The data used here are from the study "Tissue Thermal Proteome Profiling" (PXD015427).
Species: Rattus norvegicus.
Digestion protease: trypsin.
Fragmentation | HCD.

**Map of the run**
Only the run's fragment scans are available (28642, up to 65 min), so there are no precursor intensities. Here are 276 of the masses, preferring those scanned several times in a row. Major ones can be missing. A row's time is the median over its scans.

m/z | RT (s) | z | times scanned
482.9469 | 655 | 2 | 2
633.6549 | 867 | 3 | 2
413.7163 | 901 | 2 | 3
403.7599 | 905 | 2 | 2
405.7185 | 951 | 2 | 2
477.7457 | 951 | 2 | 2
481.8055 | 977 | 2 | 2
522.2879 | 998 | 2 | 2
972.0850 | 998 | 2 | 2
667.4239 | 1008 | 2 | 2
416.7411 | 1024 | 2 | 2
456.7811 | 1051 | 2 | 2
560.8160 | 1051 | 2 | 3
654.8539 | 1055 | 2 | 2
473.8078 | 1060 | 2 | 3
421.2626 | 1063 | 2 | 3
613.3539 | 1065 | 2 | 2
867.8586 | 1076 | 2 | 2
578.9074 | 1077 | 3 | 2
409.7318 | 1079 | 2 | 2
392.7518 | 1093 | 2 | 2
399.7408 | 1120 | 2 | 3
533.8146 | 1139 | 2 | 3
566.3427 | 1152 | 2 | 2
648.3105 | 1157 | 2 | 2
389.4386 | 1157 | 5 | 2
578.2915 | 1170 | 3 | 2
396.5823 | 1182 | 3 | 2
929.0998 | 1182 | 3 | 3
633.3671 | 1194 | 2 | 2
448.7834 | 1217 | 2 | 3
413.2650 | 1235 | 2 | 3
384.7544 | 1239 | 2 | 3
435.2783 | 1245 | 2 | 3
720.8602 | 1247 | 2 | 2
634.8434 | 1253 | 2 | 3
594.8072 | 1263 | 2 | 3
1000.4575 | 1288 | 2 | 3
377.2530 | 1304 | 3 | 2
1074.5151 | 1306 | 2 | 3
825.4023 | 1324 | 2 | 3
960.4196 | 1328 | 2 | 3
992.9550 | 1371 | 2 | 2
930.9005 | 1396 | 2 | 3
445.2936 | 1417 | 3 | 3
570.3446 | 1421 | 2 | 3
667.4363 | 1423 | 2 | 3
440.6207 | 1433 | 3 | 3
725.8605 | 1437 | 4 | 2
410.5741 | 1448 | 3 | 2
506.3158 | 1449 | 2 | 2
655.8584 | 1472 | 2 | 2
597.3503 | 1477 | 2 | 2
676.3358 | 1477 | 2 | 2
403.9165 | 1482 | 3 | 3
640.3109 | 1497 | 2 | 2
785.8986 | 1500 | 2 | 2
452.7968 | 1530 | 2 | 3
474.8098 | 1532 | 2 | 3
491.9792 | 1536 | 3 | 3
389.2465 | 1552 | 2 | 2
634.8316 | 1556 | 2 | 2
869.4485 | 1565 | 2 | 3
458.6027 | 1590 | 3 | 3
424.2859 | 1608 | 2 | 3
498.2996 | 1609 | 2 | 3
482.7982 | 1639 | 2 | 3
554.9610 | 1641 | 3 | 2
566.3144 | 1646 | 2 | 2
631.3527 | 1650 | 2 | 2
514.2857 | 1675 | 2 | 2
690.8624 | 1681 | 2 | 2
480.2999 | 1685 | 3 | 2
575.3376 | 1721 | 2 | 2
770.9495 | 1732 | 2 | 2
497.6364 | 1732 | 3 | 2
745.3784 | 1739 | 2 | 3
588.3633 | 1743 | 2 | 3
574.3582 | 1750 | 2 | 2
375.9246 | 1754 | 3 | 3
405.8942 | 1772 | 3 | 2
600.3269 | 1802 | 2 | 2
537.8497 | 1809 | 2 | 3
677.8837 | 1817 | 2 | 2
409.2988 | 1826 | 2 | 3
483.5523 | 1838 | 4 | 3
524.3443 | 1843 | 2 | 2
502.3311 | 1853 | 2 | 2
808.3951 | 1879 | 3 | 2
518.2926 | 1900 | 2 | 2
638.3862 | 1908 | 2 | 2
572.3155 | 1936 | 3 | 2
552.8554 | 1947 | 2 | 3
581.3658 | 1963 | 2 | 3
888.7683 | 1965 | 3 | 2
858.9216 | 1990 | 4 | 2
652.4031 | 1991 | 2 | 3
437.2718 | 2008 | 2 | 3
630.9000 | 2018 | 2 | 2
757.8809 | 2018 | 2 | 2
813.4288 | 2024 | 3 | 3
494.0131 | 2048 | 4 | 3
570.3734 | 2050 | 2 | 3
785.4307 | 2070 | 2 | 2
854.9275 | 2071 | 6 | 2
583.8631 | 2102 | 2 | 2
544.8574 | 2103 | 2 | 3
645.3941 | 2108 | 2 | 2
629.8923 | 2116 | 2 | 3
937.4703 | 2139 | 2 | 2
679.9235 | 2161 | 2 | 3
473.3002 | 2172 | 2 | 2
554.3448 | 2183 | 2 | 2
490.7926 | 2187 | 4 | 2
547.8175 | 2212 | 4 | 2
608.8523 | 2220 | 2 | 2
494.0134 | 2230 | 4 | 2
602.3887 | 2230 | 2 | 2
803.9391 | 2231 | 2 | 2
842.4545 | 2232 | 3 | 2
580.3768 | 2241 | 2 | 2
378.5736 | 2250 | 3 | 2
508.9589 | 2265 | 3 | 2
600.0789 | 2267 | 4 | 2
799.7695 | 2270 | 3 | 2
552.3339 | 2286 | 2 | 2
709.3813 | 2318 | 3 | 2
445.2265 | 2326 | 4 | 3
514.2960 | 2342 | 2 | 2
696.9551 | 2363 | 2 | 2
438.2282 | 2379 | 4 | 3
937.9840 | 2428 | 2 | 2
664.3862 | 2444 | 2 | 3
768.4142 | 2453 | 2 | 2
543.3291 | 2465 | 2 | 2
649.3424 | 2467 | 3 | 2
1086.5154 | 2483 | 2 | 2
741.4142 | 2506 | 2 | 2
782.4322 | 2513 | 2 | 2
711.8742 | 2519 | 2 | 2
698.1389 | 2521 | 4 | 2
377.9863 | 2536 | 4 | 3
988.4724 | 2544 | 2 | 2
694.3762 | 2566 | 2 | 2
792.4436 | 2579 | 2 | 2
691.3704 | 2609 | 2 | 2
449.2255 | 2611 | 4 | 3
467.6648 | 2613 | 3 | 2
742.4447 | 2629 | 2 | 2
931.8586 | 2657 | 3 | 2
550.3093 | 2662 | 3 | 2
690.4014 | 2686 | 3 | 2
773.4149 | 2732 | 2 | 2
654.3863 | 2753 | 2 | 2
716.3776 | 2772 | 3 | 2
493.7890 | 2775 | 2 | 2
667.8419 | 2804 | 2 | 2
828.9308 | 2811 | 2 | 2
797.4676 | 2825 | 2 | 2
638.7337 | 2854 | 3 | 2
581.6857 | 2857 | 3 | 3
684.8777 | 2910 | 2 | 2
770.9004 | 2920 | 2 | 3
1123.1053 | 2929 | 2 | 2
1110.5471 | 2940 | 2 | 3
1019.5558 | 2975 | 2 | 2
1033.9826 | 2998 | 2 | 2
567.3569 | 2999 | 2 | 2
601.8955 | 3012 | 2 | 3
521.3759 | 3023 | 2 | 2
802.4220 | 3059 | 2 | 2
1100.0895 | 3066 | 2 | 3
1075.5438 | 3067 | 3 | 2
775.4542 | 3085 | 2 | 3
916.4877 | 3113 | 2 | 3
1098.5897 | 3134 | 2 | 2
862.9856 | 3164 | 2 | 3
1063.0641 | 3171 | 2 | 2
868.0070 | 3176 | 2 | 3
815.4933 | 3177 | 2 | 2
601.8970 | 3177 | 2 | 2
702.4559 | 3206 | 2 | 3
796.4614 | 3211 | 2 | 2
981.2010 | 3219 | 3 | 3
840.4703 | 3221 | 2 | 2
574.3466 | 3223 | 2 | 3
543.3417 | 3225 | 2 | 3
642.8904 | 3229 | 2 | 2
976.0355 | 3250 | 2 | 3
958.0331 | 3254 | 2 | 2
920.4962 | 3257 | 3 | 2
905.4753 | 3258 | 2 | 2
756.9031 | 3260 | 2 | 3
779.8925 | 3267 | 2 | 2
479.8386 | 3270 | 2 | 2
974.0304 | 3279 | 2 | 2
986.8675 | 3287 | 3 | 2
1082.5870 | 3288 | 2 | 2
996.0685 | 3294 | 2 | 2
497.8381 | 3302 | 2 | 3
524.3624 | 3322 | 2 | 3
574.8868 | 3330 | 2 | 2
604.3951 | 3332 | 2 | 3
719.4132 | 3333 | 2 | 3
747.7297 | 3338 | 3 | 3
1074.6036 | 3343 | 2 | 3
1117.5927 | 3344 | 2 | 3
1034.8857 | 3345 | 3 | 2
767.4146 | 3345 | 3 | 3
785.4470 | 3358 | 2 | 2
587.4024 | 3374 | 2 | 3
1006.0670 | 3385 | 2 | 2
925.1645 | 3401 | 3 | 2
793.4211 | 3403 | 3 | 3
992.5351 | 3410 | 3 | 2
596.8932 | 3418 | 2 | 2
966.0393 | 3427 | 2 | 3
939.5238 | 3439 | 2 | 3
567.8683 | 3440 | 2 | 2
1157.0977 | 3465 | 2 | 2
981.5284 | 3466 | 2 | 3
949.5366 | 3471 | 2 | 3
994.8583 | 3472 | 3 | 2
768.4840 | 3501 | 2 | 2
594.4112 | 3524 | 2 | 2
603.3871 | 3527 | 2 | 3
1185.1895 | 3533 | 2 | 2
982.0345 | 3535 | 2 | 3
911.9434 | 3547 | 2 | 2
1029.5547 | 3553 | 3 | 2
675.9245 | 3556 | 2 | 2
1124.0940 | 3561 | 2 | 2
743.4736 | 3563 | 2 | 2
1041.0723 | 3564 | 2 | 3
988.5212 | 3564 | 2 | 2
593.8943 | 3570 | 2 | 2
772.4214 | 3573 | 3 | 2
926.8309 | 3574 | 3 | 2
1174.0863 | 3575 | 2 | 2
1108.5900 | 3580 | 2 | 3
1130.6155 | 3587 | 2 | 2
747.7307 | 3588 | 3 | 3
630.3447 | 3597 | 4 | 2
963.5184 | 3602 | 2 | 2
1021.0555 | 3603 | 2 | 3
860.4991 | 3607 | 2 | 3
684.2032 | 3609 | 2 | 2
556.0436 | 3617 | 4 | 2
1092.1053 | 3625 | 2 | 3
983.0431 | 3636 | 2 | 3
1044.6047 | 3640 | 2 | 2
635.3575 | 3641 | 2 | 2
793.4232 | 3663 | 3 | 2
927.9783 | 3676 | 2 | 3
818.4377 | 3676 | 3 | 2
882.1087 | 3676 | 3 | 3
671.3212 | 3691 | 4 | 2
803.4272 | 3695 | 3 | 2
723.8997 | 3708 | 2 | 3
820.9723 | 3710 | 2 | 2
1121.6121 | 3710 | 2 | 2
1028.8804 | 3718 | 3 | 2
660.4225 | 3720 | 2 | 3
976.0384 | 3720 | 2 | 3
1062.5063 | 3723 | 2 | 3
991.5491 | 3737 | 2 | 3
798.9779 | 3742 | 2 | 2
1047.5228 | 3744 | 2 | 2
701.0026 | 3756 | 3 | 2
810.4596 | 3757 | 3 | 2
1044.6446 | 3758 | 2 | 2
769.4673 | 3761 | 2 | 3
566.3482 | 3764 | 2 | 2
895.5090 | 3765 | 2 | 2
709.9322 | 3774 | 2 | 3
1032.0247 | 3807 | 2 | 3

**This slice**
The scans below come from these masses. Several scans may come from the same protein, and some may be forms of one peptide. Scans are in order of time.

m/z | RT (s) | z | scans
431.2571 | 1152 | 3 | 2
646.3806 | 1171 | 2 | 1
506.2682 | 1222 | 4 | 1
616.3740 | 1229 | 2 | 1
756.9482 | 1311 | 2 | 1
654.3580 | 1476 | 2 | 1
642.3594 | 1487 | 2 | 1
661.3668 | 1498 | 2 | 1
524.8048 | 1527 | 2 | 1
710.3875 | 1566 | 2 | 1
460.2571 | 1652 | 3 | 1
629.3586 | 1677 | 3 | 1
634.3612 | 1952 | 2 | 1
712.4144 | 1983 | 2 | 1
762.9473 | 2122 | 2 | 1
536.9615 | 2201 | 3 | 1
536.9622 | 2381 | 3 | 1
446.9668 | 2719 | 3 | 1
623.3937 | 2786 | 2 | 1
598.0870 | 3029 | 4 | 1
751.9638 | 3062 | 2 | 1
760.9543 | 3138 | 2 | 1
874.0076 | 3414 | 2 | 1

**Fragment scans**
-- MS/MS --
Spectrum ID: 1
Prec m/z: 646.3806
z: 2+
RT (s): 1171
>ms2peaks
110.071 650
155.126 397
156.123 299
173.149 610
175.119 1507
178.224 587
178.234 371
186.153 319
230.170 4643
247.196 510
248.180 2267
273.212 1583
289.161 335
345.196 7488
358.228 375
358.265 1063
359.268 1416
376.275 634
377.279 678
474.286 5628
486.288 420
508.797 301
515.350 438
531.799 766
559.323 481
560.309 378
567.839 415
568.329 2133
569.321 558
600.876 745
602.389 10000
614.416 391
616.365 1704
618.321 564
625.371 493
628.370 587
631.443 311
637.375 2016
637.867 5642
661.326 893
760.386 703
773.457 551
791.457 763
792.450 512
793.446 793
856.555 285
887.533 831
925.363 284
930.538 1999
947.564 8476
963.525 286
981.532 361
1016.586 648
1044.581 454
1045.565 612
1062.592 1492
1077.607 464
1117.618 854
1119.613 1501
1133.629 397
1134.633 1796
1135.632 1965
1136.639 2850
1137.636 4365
Fragment assignments: 175.119 is y1; 230.170 is cleaved tag; 345.196 is b1; 474.286 is y6++; 515.350 is y2-NH3; 559.323 is b6++; 614.416 is y3-NH3; 631.443 is y3; 637.375 is parent-H2O++; 637.867 is parent-NH3++; 760.386 is b5; 930.538 is y6-NH3; 947.564 is y6
Best match: (+229.16)-N(+0.98)GC(+57.02)VVK(+229.16)R (probable)

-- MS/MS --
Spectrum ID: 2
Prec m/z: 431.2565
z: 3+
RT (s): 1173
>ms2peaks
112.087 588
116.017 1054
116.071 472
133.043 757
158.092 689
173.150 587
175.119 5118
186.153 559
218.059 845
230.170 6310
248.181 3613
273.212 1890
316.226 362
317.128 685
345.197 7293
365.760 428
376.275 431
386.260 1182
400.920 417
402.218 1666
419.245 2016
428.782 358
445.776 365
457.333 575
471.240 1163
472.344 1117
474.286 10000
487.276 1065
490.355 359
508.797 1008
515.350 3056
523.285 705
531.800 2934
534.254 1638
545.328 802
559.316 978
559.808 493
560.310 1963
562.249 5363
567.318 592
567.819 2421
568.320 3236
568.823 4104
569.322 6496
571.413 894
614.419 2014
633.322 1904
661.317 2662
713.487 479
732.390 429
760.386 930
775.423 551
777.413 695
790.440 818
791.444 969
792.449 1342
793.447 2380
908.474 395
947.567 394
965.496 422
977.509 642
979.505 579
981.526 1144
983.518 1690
Same neutral mass as scan 1, at another charge and at about the same time. Shared peaks include scan 1's b1, b5, y1, y6 and y6++.
Fragment assignments: 112.087 is Imm-R-NH3; 133.043 is Imm-C(cam); 158.092 is y1-NH3; 175.119 is y1; 230.170 is cleaved tag; 316.226 is y3++; 317.128 is int GC(+57.02)V; 345.197 is b1; 365.760 is y4++; 402.218 is b2; 445.776 is y5++; 474.286 is y6++; 515.350 is y2-NH3; 534.254 is a3; 562.249 is b3; 614.419 is y3-NH3; 633.322 is a4; 661.317 is b4; 713.487 is y4-NH3; 732.390 is a5; 760.386 is b5; 947.567 is y6
Best match: (+229.16)-N(+0.98)GC(+57.02)VVK(+229.16)R (confident)

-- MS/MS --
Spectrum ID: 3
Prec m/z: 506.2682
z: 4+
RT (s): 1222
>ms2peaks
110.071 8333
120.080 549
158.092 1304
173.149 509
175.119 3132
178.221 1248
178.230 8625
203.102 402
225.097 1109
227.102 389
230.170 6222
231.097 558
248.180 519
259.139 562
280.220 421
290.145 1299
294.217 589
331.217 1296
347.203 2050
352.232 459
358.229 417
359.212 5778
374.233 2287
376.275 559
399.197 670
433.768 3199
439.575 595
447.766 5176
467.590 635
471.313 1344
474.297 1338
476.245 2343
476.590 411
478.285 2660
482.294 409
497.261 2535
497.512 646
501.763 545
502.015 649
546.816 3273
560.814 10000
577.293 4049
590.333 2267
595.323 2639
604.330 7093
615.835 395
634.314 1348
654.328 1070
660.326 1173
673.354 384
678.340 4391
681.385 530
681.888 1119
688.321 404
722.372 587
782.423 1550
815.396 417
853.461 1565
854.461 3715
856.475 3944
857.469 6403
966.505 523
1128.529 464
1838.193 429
Fragment assignments: 110.071 is Imm-H; 120.080 is Imm-F; 158.092 is y1-NH3; 175.119 is y1; 203.102 is int TT; 225.097 is int SH; 227.102 is int PE; 230.170 is cleaved tag; 231.097 is int TE; 259.139 is y2-NH3; 294.217 is b1++; 347.203 is y3; 374.233 is b2++; 399.197 is y7-H2O++; 447.766 is b3++; 476.245 is y4; 501.763 is parent-H2O++++; 502.015 is parent-NH3++++; 560.814 is b5++; 577.293 is y5; 595.323 is b6-H2O++; 604.330 is b6++; 660.326 is y6-H2O; 678.340 is y6; 815.396 is y7; 1128.529 is y10
Best match: (+229.16)-K(+229.16)C(+57.02)FPESHTTEATR (confident)

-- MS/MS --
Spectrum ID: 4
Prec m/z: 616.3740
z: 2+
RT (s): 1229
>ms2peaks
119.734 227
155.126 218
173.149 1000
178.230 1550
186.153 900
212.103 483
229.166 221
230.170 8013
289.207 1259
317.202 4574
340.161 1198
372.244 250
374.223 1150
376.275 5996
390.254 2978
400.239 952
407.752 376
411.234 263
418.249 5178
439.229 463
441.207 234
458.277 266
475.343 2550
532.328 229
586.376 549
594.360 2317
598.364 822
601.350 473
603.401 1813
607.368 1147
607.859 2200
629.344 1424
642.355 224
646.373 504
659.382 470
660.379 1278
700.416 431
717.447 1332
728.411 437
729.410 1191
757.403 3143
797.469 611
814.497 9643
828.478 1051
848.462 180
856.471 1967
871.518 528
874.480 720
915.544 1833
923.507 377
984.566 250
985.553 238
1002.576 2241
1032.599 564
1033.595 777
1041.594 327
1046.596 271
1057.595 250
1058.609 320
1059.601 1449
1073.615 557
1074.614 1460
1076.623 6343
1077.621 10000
Fragment assignments: 212.103 is int PN; 230.170 is cleaved tag; 289.207 is a1; 317.202 is b1; 340.161 is int PNQ; 376.275 is y1; 390.254 is a2; 400.239 is b2-H2O; 407.752 is y5++; 418.249 is b2; 439.229 is int PNQV; 441.207 is int TPNQ; 458.277 is y6++; 475.343 is y2; 586.376 is y3-NH3; 601.350 is a4; 603.401 is y3; 607.368 is parent-H2O++; 607.859 is parent-NH3++; 629.344 is b4; 700.416 is y4-NH3; 717.447 is y4; 729.410 is a5; 757.403 is b5; 797.469 is y5-NH3; 814.497 is y5; 828.478 is a6; 856.471 is b6; 915.544 is y6
Best match: (+229.16)-STPNQVK(+229.16) (confident)

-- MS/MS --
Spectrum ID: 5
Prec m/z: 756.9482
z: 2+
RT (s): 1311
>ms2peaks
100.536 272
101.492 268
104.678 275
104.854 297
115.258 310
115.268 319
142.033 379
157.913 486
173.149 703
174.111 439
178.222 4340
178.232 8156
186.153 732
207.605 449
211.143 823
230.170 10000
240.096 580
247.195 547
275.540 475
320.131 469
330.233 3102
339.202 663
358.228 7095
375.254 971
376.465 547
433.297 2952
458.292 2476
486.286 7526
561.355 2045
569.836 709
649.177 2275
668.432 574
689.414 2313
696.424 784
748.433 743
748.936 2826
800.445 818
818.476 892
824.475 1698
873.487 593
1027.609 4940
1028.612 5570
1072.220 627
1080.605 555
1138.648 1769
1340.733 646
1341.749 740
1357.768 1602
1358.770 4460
Fragment assignments: 211.143 is int PL; 230.170 is cleaved tag; 330.233 is a1; 339.202 is int QPL; 358.228 is b1; 433.297 is y2; 458.292 is a2; 486.286 is b2; 561.355 is y3; 668.432 is a4; 689.414 is y4; 696.424 is b4; 748.433 is parent-NH3++; 800.445 is y5-NH3; 824.475 is b5; 1027.609 is y7; 1028.612 is y7 isotope; 1080.605 is b7; 1138.648 is y8-NH3
Best match: (+229.16)-QQPLQQQGK(+229.16) (confident)

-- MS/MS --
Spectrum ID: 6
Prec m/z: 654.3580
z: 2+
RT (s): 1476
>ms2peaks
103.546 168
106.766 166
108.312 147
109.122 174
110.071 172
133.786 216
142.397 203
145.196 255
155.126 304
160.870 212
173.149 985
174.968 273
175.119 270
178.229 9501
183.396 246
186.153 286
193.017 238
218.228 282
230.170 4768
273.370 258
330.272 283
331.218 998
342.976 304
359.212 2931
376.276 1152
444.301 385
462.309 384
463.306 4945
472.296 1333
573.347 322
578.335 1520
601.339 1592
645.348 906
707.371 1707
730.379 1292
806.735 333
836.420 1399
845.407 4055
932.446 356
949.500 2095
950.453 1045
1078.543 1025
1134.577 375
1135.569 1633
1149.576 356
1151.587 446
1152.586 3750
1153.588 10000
Fragment assignments: 230.170 is cleaved tag; 331.218 is a1; 359.212 is b1; 376.276 is y1; 444.301 is a2; 463.306 is y2; 472.296 is b2; 573.347 is a3; 578.335 is y3; 601.339 is b3; 645.348 is parent-H2O++; 707.371 is y4; 730.379 is b4; 836.420 is y5; 845.407 is b5; 932.446 is b6; 949.500 is y6
Best match: (+229.16)-ELEEDSK(+229.16) (confident)

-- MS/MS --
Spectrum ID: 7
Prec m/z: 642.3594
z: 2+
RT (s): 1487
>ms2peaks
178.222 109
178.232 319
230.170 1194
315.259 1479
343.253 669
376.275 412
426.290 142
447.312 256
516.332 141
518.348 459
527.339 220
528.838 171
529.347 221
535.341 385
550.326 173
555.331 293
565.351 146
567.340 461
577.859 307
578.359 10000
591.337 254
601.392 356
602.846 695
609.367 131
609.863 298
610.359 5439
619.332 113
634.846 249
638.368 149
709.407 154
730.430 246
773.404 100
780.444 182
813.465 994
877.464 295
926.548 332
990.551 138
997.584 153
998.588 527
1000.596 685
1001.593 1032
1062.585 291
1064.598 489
Fragment assignments: 230.170 is cleaved tag; 315.259 is a1; 343.253 is b1; 376.275 is y1; 426.290 is b2-CH4SO; 447.312 is y2; 518.348 is y3; 555.331 is b3-CH4SO; 591.337 is a3; 610.359 is parent-CH4SO++; 619.332 is b3; 730.430 is y5-CH4SO; 773.404 is b5-CH4SO; 877.464 is y6-CH4SO
Best match: (+229.16)-IM(+15.99)EM(+15.99)AAK(+229.16) (probable)

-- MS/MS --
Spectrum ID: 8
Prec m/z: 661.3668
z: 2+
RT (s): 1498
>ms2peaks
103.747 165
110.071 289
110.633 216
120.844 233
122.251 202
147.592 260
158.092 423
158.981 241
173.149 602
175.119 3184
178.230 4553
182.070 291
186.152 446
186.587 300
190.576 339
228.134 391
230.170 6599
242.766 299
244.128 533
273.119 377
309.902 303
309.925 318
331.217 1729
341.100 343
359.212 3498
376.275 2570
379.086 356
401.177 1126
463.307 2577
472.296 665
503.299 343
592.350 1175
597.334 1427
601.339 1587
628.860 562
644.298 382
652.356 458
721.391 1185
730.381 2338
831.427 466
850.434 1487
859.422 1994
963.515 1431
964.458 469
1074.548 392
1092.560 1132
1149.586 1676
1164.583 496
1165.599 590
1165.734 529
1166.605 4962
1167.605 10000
Fragment assignments: 230.170 is cleaved tag; 331.217 is a1; 359.212 is b1; 376.275 is y1; 463.307 is y2; 472.296 is b2; 592.350 is y3; 601.339 is b3; 652.356 is parent-H2O++; 721.391 is y4; 730.381 is b4; 831.427 is a5; 850.434 is y5; 859.422 is b5; 963.515 is y6
Best match: (+229.16)-ELEEESK(+229.16) (confident)

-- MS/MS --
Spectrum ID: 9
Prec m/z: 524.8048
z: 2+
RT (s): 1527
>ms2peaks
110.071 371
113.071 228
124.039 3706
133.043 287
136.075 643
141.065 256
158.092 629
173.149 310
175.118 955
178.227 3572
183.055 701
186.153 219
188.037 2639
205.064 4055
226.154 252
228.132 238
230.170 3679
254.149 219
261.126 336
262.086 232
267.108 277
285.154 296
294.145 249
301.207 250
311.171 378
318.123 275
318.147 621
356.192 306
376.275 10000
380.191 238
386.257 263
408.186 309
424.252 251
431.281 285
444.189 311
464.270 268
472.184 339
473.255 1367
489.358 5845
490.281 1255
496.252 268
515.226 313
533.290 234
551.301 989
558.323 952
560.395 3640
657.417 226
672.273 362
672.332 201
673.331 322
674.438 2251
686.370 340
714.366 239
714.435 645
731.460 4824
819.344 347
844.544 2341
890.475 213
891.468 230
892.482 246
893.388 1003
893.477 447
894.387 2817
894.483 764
Fragment assignments: 141.065 is b2-CH4SO; 205.064 is b2; 230.170 is cleaved tag; 254.149 is b3-CH4SO; 261.126 is int M(+15.99)L; 285.154 is int LGN; 311.171 is b4-CH4SO; 318.147 is b3; 356.192 is int LGNA; 376.275 is y1; 472.184 is b5-NH3; 489.358 is y2; 496.252 is b6-CH4SO; 560.395 is y3; 657.417 is y4-NH3; 673.331 is b7; 674.438 is y4; 714.435 is y5-NH3; 731.460 is y5; 844.544 is y6
Best match: GM(+15.99)LGNAIK(+229.16) (confident)

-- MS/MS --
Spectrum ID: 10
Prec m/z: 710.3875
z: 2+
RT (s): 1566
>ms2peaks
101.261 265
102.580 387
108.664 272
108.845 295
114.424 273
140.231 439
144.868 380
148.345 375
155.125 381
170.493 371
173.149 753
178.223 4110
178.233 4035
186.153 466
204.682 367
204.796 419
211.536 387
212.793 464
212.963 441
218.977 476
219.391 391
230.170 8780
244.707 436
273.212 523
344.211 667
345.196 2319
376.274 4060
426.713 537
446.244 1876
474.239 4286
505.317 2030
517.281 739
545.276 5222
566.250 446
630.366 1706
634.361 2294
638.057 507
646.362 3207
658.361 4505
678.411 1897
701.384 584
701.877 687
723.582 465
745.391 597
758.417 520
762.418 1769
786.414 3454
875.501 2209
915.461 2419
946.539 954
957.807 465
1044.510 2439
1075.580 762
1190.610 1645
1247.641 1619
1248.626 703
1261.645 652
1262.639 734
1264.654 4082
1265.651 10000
Fragment assignments: 230.170 is cleaved tag; 345.196 is b1; 376.274 is y1; 446.244 is a2; 474.239 is b2; 505.317 is y2; 517.281 is a3; 545.276 is b3; 630.366 is a4; 634.361 is y3; 658.361 is b4; 701.384 is parent-H2O++; 701.877 is parent-NH3++; 745.391 is y4-NH3; 762.418 is y4; 786.414 is b5; 875.501 is y5; 915.461 is b6; 946.539 is y6; 1044.510 is b7; 1075.580 is y7
Best match: (+229.16)-DEALQEEK(+229.16) (confident)

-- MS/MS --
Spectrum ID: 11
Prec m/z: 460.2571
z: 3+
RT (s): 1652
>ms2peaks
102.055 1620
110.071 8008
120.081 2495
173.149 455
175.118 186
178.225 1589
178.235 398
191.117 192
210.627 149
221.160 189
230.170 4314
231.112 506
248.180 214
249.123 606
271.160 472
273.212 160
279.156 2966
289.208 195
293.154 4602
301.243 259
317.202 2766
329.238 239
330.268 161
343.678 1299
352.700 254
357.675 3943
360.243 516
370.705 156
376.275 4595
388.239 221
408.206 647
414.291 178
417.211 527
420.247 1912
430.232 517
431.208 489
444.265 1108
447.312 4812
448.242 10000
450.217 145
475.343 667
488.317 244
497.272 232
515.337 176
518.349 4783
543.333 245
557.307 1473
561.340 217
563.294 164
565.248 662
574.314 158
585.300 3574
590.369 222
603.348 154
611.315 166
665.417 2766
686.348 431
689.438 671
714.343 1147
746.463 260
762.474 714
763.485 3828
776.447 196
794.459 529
Fragment assignments: 102.055 is Imm-E; 110.071 is Imm-H; 120.081 is Imm-F; 230.170 is cleaved tag; 289.208 is a1; 293.154 is b3++; 317.202 is b1; 357.675 is b4++; 376.275 is y1; 420.247 is a2; 430.232 is b2-H2O; 431.208 is b5++; 447.312 is y2; 448.242 is b2; 518.349 is y3; 557.307 is a3; 585.300 is b3; 665.417 is y4; 686.348 is a4; 714.343 is b4; 776.447 is y5-H2O; 794.459 is y5
Best match: (+229.16)-SMHEFAAK(+229.16) (confident)

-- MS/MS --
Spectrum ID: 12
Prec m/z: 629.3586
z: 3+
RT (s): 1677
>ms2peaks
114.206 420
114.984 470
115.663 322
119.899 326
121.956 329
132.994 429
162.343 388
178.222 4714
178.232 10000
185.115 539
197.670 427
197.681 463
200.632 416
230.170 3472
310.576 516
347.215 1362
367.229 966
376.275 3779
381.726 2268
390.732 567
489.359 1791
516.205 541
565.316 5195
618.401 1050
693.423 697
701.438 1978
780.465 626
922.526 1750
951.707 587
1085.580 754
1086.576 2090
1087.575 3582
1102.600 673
Fragment assignments: 230.170 is cleaved tag; 347.215 is b4++; 367.229 is b1; 376.275 is y1; 381.726 is b5-H2O++; 390.732 is b5++; 489.359 is y2; 618.401 is y3; 693.423 is b4; 701.438 is y4-CH4SO; 922.526 is b7
Best match: (+229.16)-HIVNSAAAQM(+15.99)EIK(+229.16) (confident)

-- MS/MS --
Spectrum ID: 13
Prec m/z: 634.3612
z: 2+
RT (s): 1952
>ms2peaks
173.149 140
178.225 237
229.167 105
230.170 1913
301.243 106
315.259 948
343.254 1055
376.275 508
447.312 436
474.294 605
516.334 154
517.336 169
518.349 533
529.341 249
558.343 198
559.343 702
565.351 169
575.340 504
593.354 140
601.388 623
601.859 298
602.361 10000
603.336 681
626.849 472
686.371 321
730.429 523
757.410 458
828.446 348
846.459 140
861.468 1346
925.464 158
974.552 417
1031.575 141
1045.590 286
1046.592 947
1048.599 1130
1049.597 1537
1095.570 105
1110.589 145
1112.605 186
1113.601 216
Compared with scan 7, this peptide measures about 16.00 Da lighter. Recurring here: that scan's b1, y1, y2 and y3. Shifted by that mass: scan 7's b3 to 603.336.
Fragment assignments: 230.170 is cleaved tag; 315.259 is a1; 343.254 is b1; 376.275 is y1; 447.312 is y2; 474.294 is b2; 518.349 is y3; 575.340 is a3; 601.388 is y4-CH4SO; 602.361 is parent-CH4SO++; 603.336 is b3; 686.371 is b4-CH4SO; 730.429 is y5-CH4SO; 757.410 is b5-CH4SO; 828.446 is b6-CH4SO; 861.468 is y6-CH4SO; 925.464 is y6
Best match: (+229.16)-IMEM(+15.99)AAK(+229.16) (confident)

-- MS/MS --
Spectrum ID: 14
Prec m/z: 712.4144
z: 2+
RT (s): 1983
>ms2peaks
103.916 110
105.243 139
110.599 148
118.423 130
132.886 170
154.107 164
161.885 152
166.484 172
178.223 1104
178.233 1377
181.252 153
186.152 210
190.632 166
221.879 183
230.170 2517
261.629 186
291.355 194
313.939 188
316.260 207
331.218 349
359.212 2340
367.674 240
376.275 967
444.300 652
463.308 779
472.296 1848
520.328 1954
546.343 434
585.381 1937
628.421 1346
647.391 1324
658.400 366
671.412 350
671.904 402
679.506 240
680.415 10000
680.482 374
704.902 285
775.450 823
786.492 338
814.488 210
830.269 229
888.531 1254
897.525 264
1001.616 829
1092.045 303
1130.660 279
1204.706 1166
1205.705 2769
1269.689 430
Fragment assignments: 230.170 is cleaved tag; 331.218 is a1; 359.212 is b1; 376.275 is y1; 444.300 is a2; 463.308 is y2; 472.296 is b2; 546.343 is y3-CH4SO; 585.381 is b3; 647.391 is y4-CH4SO; 680.415 is parent-CH4SO++; 775.450 is y5-CH4SO; 786.492 is a5; 814.488 is b5; 888.531 is y6-CH4SO; 897.525 is b6-CH4SO; 1001.616 is y7-CH4SO
Best match: (+229.16)-EILQTM(+15.99)SK(+229.16) (confident)

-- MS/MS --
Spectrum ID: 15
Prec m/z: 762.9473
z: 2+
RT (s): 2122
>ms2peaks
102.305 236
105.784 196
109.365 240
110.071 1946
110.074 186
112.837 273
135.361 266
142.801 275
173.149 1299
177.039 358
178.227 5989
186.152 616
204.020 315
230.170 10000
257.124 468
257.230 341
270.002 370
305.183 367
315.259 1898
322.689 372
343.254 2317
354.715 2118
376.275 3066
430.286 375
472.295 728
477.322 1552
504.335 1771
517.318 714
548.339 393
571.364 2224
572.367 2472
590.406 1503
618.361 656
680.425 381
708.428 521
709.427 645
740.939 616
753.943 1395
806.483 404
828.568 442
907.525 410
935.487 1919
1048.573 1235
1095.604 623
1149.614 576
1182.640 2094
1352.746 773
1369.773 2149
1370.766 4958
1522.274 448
Fragment assignments: 230.170 is cleaved tag; 315.259 is a1; 343.254 is b1; 376.275 is y1; 430.286 is b2; 477.322 is y2; 517.318 is b3; 590.406 is y3; 618.361 is b4; 753.943 is parent-H2O++; 806.483 is y5; 907.525 is y6; 935.487 is b7; 1048.573 is b8; 1095.604 is y8; 1149.614 is b9; 1182.640 is y9
Best match: (+229.16)-ISSTTSELTK(+229.16) (confident)

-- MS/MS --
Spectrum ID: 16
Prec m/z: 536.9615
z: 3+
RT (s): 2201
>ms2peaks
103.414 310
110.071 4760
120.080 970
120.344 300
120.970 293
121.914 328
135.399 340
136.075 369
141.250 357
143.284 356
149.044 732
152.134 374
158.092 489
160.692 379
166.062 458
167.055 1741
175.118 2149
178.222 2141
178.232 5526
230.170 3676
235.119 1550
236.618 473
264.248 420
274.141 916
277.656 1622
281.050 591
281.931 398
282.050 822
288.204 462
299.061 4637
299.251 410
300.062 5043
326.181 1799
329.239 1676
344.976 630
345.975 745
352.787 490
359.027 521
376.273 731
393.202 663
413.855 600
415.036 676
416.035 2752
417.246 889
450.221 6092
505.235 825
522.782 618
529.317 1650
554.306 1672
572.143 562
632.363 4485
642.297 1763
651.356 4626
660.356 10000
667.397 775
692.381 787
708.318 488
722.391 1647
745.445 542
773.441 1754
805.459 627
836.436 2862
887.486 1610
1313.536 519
Fragment assignments: 110.071 is Imm-H; 158.092 is y1-NH3; 175.118 is y1; 230.170 is cleaved tag; 235.119 is int PH; 277.656 is y4++; 326.181 is y5++; 393.202 is b1; 417.246 is y3; 450.221 is b2; 554.306 is y4; 632.363 is a4; 651.356 is y5; 660.356 is b4; 722.391 is y6; 745.445 is a5; 773.441 is b5; 836.436 is y7; 887.486 is b6
Best match: (+229.16)-M(+31.99)GPLINAPHLER (probable)

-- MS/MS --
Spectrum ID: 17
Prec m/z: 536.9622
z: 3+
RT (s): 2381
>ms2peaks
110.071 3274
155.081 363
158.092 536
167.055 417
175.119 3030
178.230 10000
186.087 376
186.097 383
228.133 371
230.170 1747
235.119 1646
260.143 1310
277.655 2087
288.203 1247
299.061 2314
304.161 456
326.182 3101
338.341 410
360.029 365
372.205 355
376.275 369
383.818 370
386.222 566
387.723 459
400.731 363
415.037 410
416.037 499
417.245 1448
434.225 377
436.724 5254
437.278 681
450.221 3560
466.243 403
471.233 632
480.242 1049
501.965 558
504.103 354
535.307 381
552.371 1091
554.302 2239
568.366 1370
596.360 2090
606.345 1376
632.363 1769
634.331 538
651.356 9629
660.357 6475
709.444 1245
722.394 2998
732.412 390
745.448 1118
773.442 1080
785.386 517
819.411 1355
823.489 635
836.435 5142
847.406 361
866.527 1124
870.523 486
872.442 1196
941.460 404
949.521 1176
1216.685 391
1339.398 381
The same precursor as scan 16, but 3 min later. Shared peaks include scan 16's y1, y3, y4, y4++, y5, y5++, y6 and y7.
Fragment assignments: 110.071 is Imm-H; 155.081 is int GP; 158.092 is y1-NH3; 175.119 is y1; 186.087 is int NA; 228.133 is int IN; 230.170 is cleaved tag; 235.119 is int PH; 277.655 is y4++; 304.161 is y2; 326.182 is y5++; 417.245 is y3; 450.221 is b2; 554.302 is y4; 632.363 is a4; 634.331 is y5-NH3; 651.356 is y5; 660.357 is b4; 722.394 is y6; 745.448 is a5; 773.442 is b5; 819.411 is y7-NH3; 836.435 is y7; 949.521 is y8; 1216.685 is y11
Best match: (+229.16)-M(+31.99)GPLINAPHLER (probable)

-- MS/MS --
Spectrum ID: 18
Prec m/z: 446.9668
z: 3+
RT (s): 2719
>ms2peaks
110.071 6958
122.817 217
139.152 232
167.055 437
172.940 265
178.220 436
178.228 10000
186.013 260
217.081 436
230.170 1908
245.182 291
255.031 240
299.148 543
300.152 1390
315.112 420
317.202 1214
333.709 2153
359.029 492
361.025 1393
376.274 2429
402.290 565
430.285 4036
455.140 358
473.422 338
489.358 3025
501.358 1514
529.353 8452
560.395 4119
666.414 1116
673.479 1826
Fragment assignments: 110.071 is Imm-H; 230.170 is cleaved tag; 245.182 is y2++; 317.202 is b1; 333.709 is b4++; 376.274 is y1; 402.290 is a2; 430.285 is b2; 489.358 is y2; 501.358 is a3; 529.353 is b3; 560.395 is y3; 666.414 is b4; 673.479 is y4
Best match: (+229.16)-SLVHLALK(+229.16) (confident)

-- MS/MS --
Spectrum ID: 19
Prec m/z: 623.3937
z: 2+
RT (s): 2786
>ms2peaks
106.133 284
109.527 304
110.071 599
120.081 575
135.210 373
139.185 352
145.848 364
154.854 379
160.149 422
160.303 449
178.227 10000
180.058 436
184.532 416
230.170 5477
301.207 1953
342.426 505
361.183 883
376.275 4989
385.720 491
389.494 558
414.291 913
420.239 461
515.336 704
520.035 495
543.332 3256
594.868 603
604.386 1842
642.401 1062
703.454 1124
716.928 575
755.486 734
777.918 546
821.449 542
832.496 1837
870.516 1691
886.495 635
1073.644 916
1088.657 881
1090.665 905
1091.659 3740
Fragment assignments: 230.170 is cleaved tag; 301.207 is b1; 376.275 is y1; 414.291 is b2; 515.336 is a3; 543.332 is b3; 604.386 is y3; 642.401 is b4; 703.454 is y4; 755.486 is b5; 832.496 is y5; 870.516 is b6
Best match: (+229.16)-ALEVLDK(+229.16) (probable)

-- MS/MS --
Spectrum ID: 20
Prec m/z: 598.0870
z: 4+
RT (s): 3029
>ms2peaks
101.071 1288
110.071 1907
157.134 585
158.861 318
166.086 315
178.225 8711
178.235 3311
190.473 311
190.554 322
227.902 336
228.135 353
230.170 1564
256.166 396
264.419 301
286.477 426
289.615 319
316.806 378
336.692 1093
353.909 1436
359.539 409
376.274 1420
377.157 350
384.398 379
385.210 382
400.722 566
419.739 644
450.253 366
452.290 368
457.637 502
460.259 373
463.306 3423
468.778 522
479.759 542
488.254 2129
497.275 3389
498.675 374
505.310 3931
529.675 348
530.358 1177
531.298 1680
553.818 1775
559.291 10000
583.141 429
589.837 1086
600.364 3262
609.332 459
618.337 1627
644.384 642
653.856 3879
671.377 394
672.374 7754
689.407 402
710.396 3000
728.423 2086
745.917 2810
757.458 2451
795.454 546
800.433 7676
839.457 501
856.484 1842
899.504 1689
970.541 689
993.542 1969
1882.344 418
Fragment assignments: 101.071 is Imm-Q; 110.071 is Imm-H; 228.135 is int QV; 230.170 is cleaved tag; 256.166 is int AIA; 376.274 is y1; 385.210 is int AIAE; 419.739 is y5-H2O++; 460.259 is a2; 463.306 is y2; 488.254 is b2; 497.275 is y6++; 531.298 is a3; 553.818 is y7++; 559.291 is b3; 600.364 is y3; 609.332 is y8-H2O++; 618.337 is y8++; 644.384 is a4; 653.856 is y9++; 672.374 is b4; 710.396 is y10++; 728.423 is y4; 745.917 is y11++; 795.454 is y12++; 800.433 is b5; 839.457 is y5-NH3; 856.484 is y5; 899.504 is b6; 970.541 is b7; 993.542 is y6
Best match: (+229.16)-EEAIQVAIAELHQQHSK(+229.16) (confident)

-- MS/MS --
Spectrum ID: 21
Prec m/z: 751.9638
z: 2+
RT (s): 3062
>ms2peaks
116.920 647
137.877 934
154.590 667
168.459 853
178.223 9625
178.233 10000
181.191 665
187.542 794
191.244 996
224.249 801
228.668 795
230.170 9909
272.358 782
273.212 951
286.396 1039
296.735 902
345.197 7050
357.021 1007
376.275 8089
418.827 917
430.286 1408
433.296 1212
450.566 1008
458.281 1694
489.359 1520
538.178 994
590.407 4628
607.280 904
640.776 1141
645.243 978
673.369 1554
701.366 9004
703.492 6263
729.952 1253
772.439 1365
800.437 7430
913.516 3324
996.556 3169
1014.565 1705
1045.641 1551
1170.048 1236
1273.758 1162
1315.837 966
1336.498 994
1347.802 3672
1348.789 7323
Fragment assignments: 230.170 is cleaved tag; 345.197 is b1; 376.275 is y1; 430.286 is a2; 458.281 is b2; 489.359 is y2; 590.407 is y3; 673.369 is a4; 701.366 is b4; 703.492 is y4; 772.439 is a5; 800.437 is b5; 913.516 is b6; 996.556 is b7-H2O; 1014.565 is b7; 1045.641 is y7
Best match: (+229.16)-DLNEVITIK(+229.16) (confident)

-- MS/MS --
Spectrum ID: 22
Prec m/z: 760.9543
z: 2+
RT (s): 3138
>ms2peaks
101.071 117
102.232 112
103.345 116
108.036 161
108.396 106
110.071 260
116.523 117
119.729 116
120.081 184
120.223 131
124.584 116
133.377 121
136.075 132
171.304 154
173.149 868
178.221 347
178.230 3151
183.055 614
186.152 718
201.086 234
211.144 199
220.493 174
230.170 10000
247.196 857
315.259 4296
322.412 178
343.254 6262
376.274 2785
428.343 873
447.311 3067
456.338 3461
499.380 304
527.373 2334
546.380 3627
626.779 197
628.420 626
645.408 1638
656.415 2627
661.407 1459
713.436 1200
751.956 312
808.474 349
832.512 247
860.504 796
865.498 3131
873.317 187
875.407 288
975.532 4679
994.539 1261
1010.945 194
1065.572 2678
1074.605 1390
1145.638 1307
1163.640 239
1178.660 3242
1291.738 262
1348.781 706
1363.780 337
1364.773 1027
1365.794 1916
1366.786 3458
Fragment assignments: 120.081 is Imm-F; 201.086 is int AE; 230.170 is cleaved tag; 315.259 is a1; 343.254 is b1; 376.274 is y1; 428.343 is a2; 447.311 is y2; 456.338 is b2; 499.380 is a3; 527.373 is b3; 546.380 is y3; 628.420 is a4; 656.415 is b4; 661.407 is y4; 713.436 is b5; 751.956 is parent-H2O++; 808.474 is y5; 832.512 is a6; 860.504 is b6; 865.498 is y6; 975.532 is b7; 994.539 is y7; 1065.572 is y8; 1074.605 is b8; 1145.638 is b9; 1178.660 is y9
Best match: (+229.16)-IIAEGFDVAK(+229.16) (probable)

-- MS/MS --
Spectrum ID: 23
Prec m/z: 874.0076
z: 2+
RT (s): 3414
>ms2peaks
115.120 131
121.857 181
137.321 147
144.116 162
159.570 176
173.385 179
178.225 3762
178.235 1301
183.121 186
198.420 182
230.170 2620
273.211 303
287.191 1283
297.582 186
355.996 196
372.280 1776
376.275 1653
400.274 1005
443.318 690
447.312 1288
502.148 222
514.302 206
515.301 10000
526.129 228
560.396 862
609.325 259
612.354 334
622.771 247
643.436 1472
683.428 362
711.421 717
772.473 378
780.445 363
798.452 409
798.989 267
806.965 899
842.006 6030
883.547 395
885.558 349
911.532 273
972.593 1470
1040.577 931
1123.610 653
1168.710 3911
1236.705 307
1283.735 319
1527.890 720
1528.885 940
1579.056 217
Fragment assignments: 230.170 is cleaved tag; 287.191 is b1; 372.280 is a2; 376.275 is y1; 400.274 is b2; 447.312 is y2; 515.301 is b3; 560.396 is y3; 612.354 is b4; 643.436 is y4-CH4SO; 683.428 is a5; 711.421 is b5; 772.473 is y5-CH4SO; 780.445 is b6-H2O; 798.452 is b6; 842.006 is parent-CH4SO++; 883.547 is a7; 885.558 is y6-CH4SO; 911.532 is b7; 972.593 is y7-CH4SO; 1040.577 is b8; 1123.610 is b9-CH4SO; 1168.710 is y9-CH4SO; 1236.705 is b10-CH4SO; 1283.735 is y10-CH4SO
Best match: (+229.16)-GIDPVSLEM(+15.99)LAK(+229.16) (confident)

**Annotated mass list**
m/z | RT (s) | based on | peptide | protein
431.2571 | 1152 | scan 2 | (+229.16)-N(+0.98)GC(+57.02)VVK(+229.16)R | Gpx4
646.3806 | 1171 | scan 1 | (+229.16)-N(+0.98)GC(+57.02)VVK(+229.16)R | Gpx4
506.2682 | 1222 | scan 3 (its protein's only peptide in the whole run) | (+229.16)-K(+229.16)C(+57.02)FPESHTTEATR | Blmh (rests on one peptide)
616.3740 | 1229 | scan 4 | (+229.16)-STPNQVK(+229.16) | Akr1b10
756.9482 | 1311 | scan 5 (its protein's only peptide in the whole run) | (+229.16)-QQPLQQQGK(+229.16) | Fam170b (rests on one peptide)
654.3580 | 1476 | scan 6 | (+229.16)-ELEEDSK(+229.16) | Golgb1
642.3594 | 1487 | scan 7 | (+229.16)-IM(+15.99)EM(+15.99)AAK(+229.16) | Aldh9a1
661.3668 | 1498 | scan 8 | (+229.16)-ELEEESK(+229.16) | Golgb1
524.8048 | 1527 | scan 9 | GM(+15.99)LGNAIK(+229.16) | Gpx4
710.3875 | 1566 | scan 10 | (+229.16)-DEALQEEK(+229.16) | Golgb1
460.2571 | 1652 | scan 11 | (+229.16)-SMHEFAAK(+229.16) | Gpx4
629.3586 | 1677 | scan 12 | (+229.16)-HIVNSAAAQM(+15.99)EIK(+229.16) | Mroh1
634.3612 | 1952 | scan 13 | (+229.16)-IMEM(+15.99)AAK(+229.16) | Aldh9a1
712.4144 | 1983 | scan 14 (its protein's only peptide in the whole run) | (+229.16)-EILQTM(+15.99)SK(+229.16) | Pnpt1 (rests on one peptide)
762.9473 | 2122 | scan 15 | (+229.16)-ISSTTSELTK(+229.16) | Golgb1
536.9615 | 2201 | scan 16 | (+229.16)-M(+31.99)GPLINAPHLER | Aldh9a1
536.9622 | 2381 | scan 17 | (+229.16)-M(+31.99)GPLINAPHLER | Aldh9a1
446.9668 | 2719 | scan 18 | (+229.16)-SLVHLALK(+229.16) | Mroh1
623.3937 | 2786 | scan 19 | (+229.16)-ALEVLDK(+229.16) | Cct6b
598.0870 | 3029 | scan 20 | (+229.16)-EEAIQVAIAELHQQHSK(+229.16) | Golgb1
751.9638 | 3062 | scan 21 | (+229.16)-DLNEVITIK(+229.16) | Golgb1
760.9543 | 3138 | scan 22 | (+229.16)-IIAEGFDVAK(+229.16) | Cct6b
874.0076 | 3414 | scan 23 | (+229.16)-GIDPVSLEM(+15.99)LAK(+229.16) | Cct6b

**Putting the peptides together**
- Scans 1, 2, 9 and 11: 3 peptides of Phospholipid hydroperoxide glutathione peroxidase (Gpx4, P36970). These scans cover residues 40-47, 155-162 and 173-179 of its 197 residues.
- Scans 6, 8, 10, 15, 20 and 21: 6 peptides of Golgin B1 (Golgb1, G3V6A8). These scans cover residues 78-85, 1026-1032, 1303-1312, 1448-1454, 2369-2385 and 2516-2524 of its 3228 residues.
- Scans 7, 13, 16 and 17: 2 peptides of 4-trimethylaminobutyraldehyde dehydrogenase (Aldh9a1, Q9JLJ3). These scans cover residues 240-246 and 327-338 of its 494 residues.
- Scans 12 and 18: 2 peptides of Maestro heat-like repeat family member 1 (Mroh1, A0A0G2JV05). These scans cover residues 376-388 and 507-514 of its 1641 residues.
- Scans 19, 22 and 23: 3 peptides of Chaperonin containing TCP1 subunit 6B (Cct6b, Q6AYJ7). These scans cover residues 118-127, 130-136 and 296-307 of its 531 residues.